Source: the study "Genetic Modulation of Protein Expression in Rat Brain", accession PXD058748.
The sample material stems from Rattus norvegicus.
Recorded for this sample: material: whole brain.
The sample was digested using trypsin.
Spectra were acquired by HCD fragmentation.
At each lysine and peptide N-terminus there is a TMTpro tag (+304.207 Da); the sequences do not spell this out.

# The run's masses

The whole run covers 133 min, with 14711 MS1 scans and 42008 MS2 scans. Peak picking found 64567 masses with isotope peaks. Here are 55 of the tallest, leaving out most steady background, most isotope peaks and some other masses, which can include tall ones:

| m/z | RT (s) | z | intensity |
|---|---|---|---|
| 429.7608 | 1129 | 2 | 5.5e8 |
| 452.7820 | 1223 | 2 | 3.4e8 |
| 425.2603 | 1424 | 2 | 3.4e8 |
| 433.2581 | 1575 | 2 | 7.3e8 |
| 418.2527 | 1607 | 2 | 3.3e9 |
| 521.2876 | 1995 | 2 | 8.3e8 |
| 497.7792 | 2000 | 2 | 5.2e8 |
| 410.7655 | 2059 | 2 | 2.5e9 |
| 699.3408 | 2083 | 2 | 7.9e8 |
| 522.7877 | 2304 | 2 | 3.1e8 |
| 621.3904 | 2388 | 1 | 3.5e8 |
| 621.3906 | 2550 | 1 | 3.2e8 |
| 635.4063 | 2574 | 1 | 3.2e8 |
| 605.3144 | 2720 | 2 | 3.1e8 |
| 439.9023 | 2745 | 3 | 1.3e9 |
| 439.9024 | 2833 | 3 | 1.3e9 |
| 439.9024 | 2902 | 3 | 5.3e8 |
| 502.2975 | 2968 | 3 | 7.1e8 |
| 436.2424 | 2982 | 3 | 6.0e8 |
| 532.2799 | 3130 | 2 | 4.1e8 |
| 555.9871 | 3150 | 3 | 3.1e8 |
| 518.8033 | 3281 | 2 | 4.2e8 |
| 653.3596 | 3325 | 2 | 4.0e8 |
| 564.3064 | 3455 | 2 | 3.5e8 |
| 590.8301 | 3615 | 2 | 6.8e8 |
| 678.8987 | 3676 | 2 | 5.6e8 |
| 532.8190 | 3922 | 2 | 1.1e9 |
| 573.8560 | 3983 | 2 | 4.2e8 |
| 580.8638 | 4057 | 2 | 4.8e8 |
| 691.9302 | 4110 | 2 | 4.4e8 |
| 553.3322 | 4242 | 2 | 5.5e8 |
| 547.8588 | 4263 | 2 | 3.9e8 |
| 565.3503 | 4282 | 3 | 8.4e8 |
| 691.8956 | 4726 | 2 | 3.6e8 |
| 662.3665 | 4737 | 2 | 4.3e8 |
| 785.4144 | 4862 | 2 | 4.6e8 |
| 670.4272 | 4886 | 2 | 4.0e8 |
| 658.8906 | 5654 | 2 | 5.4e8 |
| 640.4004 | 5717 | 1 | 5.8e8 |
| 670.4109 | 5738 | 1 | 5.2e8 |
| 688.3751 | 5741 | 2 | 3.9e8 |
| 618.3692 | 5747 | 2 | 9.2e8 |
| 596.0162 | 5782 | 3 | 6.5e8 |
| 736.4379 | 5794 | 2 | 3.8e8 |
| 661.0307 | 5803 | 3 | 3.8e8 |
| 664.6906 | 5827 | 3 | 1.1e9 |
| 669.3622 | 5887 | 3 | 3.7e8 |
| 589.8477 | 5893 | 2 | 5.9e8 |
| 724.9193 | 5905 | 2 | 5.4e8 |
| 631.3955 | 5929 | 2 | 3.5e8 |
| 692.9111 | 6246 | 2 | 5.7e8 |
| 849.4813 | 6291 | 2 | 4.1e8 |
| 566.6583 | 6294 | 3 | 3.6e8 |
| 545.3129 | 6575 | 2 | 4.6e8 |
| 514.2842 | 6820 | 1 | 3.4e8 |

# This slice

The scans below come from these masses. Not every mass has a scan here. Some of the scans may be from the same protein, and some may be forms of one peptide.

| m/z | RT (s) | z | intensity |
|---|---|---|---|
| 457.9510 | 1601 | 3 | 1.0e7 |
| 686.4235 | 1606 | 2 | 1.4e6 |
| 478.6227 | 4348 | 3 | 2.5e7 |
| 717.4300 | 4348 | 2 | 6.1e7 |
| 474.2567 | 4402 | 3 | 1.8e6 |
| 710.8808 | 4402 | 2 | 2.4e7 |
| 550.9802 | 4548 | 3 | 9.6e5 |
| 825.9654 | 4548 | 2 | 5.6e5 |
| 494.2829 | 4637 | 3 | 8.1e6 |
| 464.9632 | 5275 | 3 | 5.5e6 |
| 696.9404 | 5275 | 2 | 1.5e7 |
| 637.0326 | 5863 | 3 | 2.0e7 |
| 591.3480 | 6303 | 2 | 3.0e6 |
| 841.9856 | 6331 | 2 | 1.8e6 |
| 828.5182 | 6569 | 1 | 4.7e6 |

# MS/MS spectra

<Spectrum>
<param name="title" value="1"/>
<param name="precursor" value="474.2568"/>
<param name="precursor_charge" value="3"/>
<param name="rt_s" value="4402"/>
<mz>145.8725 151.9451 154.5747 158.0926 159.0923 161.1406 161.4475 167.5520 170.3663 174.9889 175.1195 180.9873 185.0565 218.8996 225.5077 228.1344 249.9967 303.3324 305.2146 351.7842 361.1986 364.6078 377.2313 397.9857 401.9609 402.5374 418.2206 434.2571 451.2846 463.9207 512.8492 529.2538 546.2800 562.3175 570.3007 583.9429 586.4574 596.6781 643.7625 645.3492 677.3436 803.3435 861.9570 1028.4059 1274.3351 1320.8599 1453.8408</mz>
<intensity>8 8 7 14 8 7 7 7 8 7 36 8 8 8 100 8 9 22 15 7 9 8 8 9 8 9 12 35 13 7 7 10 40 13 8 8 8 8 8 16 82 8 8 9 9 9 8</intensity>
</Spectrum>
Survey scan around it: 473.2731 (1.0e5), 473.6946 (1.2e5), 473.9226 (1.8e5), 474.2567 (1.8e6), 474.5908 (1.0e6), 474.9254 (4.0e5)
What it could be: {"EQDVVQGWR": "high"}
From: Microtubule-associated protein 1A (Map1a, P34926)
Annotation: {"175.1195": "y1", "361.1986": "y2", "418.2206": "y3", "546.2800": "y4", "645.3492": "y5", "434.2571": "b1", "562.3175": "b2", "677.3436": "b3", "158.0926": "y1-NH3", "529.2538": "y4-NH3", "228.1344": "int(VQ)", "159.0923": "immonium W", "305.2146": "intact tag"}

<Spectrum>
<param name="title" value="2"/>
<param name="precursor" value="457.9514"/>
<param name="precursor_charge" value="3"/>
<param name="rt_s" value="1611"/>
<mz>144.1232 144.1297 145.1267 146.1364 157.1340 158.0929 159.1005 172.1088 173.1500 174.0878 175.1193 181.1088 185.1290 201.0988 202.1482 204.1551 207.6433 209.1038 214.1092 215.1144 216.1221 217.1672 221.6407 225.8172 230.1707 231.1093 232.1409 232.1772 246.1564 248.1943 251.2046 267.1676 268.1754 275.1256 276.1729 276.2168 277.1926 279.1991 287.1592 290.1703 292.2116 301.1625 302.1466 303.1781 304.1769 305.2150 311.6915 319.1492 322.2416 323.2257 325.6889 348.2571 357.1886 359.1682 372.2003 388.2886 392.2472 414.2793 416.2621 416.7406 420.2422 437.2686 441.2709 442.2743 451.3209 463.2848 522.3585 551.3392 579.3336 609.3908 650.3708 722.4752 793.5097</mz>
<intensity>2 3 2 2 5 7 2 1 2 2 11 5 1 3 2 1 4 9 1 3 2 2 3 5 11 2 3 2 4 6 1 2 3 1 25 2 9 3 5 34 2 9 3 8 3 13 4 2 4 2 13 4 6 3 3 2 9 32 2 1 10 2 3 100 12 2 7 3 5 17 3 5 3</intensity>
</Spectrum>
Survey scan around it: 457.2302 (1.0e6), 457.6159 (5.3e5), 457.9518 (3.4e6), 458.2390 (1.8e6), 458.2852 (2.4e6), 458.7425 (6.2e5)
What it could be: {"HHAISAK": "high"}
From: Calnexin (Canx, P35565)
Annotation: {"451.3209": "y1", "522.3585": "y2", "609.3908": "y3", "722.4752": "y4", "793.5097": "y5", "442.2743": "b1", "221.6407": "b1++", "579.3336": "b2", "290.1703": "b2++", "650.3708": "b3", "325.6889": "b3++", "416.7406": "b5-H2O++", "414.2793": "a1", "551.3392": "a2", "157.1340": "int(AI-CO)", "181.1088": "int(HA-CO)", "185.1290": "int(AI)", "209.1038": "int(HA)", "305.2150": "intact tag"}

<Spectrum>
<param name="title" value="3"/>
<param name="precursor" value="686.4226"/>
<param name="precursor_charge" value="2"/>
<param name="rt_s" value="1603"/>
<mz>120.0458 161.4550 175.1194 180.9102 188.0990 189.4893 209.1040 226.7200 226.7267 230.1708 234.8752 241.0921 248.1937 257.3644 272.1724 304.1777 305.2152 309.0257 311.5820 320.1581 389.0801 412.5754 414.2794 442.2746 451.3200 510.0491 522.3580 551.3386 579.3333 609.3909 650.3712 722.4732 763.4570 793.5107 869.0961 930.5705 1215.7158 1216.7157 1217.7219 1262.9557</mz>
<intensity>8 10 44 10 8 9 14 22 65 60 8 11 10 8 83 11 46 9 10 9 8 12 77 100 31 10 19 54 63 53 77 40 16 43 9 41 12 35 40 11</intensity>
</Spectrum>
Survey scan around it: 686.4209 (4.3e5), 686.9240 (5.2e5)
Same neutral mass as scan 2, in a different charge state and at about the same time. Shared peaks include that scan's b1, b2, b3, y1, y2, y3, y4 and y5.
What it could be: {"HHAISAK": "high"}
From: Calnexin (Canx, P35565)
Annotation: {"451.3200": "y1", "522.3580": "y2", "609.3909": "y3", "722.4732": "y4", "793.5107": "y5", "930.5705": "y6", "442.2746": "b1", "579.3333": "b2", "650.3712": "b3", "763.4570": "b4", "414.2794": "a1", "551.3386": "a2", "209.1040": "int(HA)", "305.2152": "intact tag"}

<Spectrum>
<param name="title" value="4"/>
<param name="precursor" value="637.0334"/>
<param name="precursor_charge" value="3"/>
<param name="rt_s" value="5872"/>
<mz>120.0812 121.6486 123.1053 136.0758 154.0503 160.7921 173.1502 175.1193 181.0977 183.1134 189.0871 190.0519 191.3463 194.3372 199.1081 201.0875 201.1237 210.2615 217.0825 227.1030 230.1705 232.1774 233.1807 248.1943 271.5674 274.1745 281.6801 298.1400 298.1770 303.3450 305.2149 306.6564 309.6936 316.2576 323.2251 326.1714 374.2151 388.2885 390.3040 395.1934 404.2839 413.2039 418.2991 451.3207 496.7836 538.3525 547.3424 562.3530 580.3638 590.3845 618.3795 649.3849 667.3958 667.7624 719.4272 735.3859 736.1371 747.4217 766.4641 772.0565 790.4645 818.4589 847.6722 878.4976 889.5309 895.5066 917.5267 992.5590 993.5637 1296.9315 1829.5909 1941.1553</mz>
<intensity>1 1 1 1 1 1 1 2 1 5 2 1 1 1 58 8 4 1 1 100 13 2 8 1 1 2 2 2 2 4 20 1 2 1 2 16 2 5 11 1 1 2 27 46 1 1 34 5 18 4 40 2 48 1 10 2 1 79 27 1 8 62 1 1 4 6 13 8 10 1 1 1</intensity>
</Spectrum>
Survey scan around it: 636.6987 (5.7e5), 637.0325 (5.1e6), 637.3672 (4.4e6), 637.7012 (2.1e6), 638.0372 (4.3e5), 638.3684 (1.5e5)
What it could be: {"LEAEAVPEVSEK": "high"}
From: Glutaredoxin-3 (Glrx3, Q9JLZ1)
Annotation: {"451.3207": "y1", "580.3638": "y2", "667.3958": "y3", "766.4641": "y4", "895.5066": "y5", "992.5590": "y6", "496.7836": "y6++", "418.2991": "b1", "547.3424": "b2", "618.3795": "b3", "747.4217": "b4", "818.4589": "b5", "917.5267": "b6", "562.3530": "y2-H2O", "281.6801": "y2-H2O++", "649.3849": "y3-H2O", "390.3040": "a1", "590.3845": "a3", "719.4272": "a4", "790.4645": "a5", "889.5309": "a6", "189.0871": "int(SE-CO)", "199.1081": "int(PE-CO)", "201.0875": "int(EA)", "217.0825": "int(SE)", "227.1030": "int(PE)", "326.1714": "int(VPE)", "413.2039": "int(PEVS)", "305.2149": "intact tag", "993.5637": "y6 M+1"}

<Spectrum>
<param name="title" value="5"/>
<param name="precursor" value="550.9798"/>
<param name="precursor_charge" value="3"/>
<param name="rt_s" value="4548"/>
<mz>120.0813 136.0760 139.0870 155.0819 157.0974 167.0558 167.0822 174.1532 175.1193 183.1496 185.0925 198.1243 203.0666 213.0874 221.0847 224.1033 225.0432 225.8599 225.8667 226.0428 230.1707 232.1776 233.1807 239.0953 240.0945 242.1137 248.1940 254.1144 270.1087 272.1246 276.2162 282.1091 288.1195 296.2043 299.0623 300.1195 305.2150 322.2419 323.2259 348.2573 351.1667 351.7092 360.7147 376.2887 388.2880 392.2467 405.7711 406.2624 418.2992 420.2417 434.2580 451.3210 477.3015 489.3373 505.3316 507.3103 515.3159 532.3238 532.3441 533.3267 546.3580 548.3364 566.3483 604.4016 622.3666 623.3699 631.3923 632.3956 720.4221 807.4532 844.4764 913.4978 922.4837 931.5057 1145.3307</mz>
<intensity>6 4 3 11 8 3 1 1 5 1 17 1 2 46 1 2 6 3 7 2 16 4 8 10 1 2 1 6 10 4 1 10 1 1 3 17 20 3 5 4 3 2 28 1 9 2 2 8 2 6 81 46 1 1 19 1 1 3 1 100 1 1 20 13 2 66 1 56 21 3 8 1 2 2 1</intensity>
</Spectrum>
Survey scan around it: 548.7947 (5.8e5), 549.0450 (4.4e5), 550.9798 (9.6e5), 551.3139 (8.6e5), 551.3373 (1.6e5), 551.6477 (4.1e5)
What it could be: {"EVVPDSPGDK": "high"}
From: Microtubule-associated protein 1A (Map1a, P34926)
Annotation: {"451.3210": "y1", "566.3483": "y2", "623.3699": "y3", "720.4221": "y4", "360.7147": "y4++", "807.4532": "y5", "922.4837": "y6", "434.2580": "b1", "533.3267": "b2", "632.3956": "b3", "844.4764": "b5", "931.5057": "b6", "548.3364": "y2-H2O", "351.7092": "y4-H2O++", "515.3159": "b2-H2O", "913.4978": "b6-H2O", "406.2624": "a1", "505.3316": "a2", "604.4016": "a3", "155.0819": "int(PG)", "157.0974": "int(SP-CO)", "167.0822": "int(SP-H2O)", "185.0925": "int(SP)", "203.0666": "int(DS)", "213.0874": "int(PD)", "224.1033": "int(SPG-H2O)", "242.1137": "int(SPG)", "270.1087": "int(PGD)", "282.1091": "int(PDS-H2O)", "300.1195": "int(PDS)", "305.2150": "intact tag"}

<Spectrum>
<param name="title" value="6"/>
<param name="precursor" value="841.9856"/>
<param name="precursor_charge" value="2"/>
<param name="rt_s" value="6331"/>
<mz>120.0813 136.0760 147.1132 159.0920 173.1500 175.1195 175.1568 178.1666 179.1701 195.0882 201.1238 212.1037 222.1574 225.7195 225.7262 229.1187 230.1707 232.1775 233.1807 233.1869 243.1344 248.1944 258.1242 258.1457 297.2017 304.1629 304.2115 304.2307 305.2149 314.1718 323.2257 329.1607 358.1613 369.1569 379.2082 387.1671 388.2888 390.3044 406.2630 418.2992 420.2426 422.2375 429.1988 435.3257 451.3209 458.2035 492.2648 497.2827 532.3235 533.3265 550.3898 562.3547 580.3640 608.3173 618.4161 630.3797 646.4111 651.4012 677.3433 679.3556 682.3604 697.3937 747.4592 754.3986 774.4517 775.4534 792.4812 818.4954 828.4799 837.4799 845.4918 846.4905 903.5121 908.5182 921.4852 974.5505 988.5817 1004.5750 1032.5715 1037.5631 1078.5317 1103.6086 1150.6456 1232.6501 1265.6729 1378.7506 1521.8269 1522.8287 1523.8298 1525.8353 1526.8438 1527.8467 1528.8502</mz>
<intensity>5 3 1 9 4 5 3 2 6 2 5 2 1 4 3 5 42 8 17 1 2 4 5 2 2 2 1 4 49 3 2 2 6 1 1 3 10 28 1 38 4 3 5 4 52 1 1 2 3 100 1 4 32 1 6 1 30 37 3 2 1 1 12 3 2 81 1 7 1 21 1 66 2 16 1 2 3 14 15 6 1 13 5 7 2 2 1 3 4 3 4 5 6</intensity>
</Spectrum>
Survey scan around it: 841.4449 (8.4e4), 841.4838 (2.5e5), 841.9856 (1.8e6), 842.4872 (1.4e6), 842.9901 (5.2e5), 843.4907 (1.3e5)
What it could be: {"LDLEAWAEK": "high"}
From: Voltage-dependent calcium channel subunit alpha-2/delta-2 (Cacna2d2, Q8CFG6)
Annotation: {"451.3209": "y1", "580.3640": "y2", "651.4012": "y3", "837.4799": "y4", "908.5182": "y5", "1037.5631": "y6", "1150.6456": "y7", "1265.6729": "y8", "418.2992": "b1", "533.3265": "b2", "646.4111": "b3", "775.4534": "b4", "846.4905": "b5", "1032.5715": "b6", "1103.6086": "b7", "1232.6501": "b8", "562.3547": "y2-H2O", "828.4799": "b5-H2O", "390.3044": "a1", "618.4161": "a3", "747.4592": "a4", "818.4954": "a5", "1004.5750": "a6", "201.1238": "int(DL-CO)", "229.1187": "int(DL)", "243.1344": "int(LE)", "258.1242": "int(AW)", "314.1718": "int(LEA)", "329.1607": "int(AWA)", "358.1613": "int(DLE)", "369.1569": "int(EAW-H2O)", "387.1671": "int(EAW)", "429.1988": "int(DLEA)", "458.2035": "int(EAWA)", "159.0920": "immonium W", "305.2149": "intact tag"}

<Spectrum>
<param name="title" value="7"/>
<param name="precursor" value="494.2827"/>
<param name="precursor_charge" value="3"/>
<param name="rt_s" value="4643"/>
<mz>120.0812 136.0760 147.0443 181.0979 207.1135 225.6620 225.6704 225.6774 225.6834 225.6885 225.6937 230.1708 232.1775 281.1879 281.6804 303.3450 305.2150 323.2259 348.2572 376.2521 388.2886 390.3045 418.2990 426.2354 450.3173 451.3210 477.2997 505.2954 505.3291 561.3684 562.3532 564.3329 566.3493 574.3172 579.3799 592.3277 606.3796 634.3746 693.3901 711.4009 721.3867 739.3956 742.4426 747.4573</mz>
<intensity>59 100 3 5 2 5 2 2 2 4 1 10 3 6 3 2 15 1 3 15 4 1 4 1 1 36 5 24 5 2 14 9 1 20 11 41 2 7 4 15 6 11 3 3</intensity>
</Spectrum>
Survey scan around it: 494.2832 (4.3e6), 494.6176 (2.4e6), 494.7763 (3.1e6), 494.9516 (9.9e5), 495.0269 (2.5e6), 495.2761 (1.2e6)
What it could be: {"AESFYQK": "high"}
From: Microtubule-associated protein 1A (Map1a, P34926)
Annotation: {"451.3210": "y1", "579.3799": "y2", "742.4426": "y3", "376.2521": "b1", "505.2954": "b2", "592.3277": "b3", "739.3956": "b4", "561.3684": "y2-H2O", "562.3532": "y2-NH3", "281.6804": "y2-NH3++", "574.3172": "b3-H2O", "721.3867": "b4-H2O", "348.2572": "a1", "477.2997": "a2", "564.3329": "a3", "711.4009": "a4", "120.0812": "immonium F", "136.0760": "immonium Y", "305.2150": "intact tag"}

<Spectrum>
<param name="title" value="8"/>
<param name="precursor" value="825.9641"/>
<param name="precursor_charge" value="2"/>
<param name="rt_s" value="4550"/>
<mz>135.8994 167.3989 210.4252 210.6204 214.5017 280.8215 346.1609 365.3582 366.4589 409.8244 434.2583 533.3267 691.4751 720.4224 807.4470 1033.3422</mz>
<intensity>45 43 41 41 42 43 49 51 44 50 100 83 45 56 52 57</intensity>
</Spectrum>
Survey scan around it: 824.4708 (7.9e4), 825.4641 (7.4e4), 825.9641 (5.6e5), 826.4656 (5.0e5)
Same neutral mass as scan 5, at another charge and at about the same time. The peaks in common include scan 5's b1, b2, y4 and y5.
What it could be: {"EVVPDSPGDK": "fairly high"}
From: Microtubule-associated protein 1A (Map1a, P34926)
Annotation: {"720.4224": "y4", "807.4470": "y5", "434.2583": "b1", "533.3267": "b2"}

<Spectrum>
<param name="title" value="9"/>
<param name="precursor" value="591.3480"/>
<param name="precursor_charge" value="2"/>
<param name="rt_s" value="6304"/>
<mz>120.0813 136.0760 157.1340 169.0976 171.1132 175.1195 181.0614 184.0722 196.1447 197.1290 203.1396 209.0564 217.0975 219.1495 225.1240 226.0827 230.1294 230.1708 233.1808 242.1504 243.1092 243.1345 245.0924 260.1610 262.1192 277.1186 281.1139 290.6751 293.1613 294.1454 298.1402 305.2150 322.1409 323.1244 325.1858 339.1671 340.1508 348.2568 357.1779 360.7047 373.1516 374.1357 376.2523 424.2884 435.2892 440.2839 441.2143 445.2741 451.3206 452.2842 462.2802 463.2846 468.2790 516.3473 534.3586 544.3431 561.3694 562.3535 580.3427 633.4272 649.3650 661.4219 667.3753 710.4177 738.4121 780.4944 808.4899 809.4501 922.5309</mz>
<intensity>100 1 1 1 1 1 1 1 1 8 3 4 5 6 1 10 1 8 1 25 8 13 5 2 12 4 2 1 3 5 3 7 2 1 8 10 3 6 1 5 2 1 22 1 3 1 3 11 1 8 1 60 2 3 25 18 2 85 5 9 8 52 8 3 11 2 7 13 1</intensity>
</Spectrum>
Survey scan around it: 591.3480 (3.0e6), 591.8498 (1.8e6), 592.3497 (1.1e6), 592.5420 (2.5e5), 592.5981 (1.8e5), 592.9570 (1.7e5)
What it could be: {"ASVVFNQL": "fairly high"}
From: Olfactory marker protein (Omp, P08523)
Annotation: {"260.1610": "y2", "376.2523": "b1", "463.2846": "b2", "562.3535": "b3", "661.4219": "b4", "808.4899": "b5", "922.5309": "b6", "242.1504": "y2-H2O", "243.1345": "y2-NH3", "357.1779": "y3-NH3", "445.2741": "b2-H2O", "544.3431": "b3-H2O", "348.2568": "a1", "435.2892": "a2", "534.3586": "a3", "633.4272": "a4", "780.4944": "a5", "243.1092": "int(NQ)", "262.1192": "int(FN)", "120.0813": "immonium F", "305.2150": "intact tag"}

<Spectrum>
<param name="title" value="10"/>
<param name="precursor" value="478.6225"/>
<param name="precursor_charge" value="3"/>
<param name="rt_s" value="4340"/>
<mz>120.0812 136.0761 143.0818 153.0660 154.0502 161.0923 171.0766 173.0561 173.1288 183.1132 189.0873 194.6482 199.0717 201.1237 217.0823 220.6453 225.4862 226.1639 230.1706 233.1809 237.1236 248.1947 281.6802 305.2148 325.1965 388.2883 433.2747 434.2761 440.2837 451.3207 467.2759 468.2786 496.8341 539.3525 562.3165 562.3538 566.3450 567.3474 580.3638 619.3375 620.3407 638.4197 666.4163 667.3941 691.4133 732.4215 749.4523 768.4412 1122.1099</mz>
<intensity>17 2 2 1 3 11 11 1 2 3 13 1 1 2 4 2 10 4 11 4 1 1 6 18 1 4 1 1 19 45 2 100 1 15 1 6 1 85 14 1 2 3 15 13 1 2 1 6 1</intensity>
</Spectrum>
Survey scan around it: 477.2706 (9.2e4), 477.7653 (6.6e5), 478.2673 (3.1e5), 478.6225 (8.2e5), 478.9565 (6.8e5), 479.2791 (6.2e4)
What it could be: {"YVVTSEK": "high"}
From: Microtubule-associated protein 1A (Map1a, P34926)
Annotation: {"451.3207": "y1", "226.1639": "y1++", "580.3638": "y2", "667.3941": "y3", "768.4412": "y4", "468.2786": "b1", "567.3474": "b2", "666.4163": "b3", "562.3538": "y2-H2O", "281.6802": "y2-H2O++", "325.1965": "y3-H2O++", "749.4523": "b4-H2O", "440.2837": "a1", "539.3525": "a2", "638.4197": "a3", "161.0923": "int(TS-CO)", "171.0766": "int(TS-H2O)", "173.1288": "int(VT-CO)", "183.1132": "int(VT-H2O)", "189.0873": "int(TS)", "199.0717": "int(SE-H2O)", "201.1237": "int(VT)", "217.0823": "int(SE)", "136.0761": "immonium Y", "305.2148": "intact tag"}

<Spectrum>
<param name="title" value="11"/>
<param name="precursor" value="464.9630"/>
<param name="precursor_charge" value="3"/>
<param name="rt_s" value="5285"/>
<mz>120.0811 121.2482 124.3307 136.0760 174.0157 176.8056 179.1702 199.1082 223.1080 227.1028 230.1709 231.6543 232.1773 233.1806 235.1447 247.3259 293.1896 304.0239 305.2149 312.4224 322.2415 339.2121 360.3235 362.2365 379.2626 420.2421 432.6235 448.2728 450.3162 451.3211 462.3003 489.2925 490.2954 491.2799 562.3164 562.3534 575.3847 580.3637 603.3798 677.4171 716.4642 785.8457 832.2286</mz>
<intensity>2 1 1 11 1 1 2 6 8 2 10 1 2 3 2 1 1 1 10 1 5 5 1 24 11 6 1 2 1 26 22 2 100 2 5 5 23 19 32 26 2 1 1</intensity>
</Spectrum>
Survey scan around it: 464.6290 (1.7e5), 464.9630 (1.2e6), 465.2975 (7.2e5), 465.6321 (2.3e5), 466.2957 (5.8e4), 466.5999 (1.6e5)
What it could be: {"GQILPEK": "fairly high"}
From: Microtubule-associated protein 1A (Map1a, P34926)
Annotation: {"451.3211": "y1", "580.3637": "y2", "677.4171": "y3", "339.2121": "y3++", "362.2365": "b1", "490.2954": "b2", "603.3798": "b3", "716.4642": "b4", "562.3534": "y2-H2O", "462.3003": "a2", "575.3847": "a3", "199.1082": "int(PE-CO)", "227.1028": "int(PE)", "305.2149": "intact tag"}

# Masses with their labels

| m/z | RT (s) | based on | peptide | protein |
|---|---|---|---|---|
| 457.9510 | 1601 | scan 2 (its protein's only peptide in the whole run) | HHAISAK | Canx (rests on one peptide) |
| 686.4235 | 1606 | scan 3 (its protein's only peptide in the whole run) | HHAISAK | Canx (rests on one peptide) |
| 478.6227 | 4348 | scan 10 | YVVTSEK | Map1a |
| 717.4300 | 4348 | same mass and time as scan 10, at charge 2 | YVVTSEK | Map1a |
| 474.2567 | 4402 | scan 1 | EQDVVQGWR | Map1a |
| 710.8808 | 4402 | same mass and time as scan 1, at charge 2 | EQDVVQGWR | Map1a |
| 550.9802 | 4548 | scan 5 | EVVPDSPGDK | Map1a |
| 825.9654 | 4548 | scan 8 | EVVPDSPGDK | Map1a |
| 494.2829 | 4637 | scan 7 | AESFYQK | Map1a |
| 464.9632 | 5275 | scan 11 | GQILPEK | Map1a |
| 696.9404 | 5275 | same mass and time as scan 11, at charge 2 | GQILPEK | Map1a |
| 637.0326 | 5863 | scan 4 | LEAEAVPEVSEK | Glrx3 |
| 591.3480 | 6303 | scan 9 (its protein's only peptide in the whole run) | ASVVFNQL | Omp (rests on one peptide) |
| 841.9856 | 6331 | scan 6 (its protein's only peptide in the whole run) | LDLEAWAEK | Cacna2d2 (rests on one peptide) |
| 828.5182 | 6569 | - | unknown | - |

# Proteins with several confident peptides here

- Scans 1, 5, 7, 8, 10 and 11: 5 peptides of Microtubule-associated protein 1A (Map1a, P34926). These scans cover residues 593-602, 675-681, 942-948, 1339-1345 and 1611-1619 of its 2774 residues.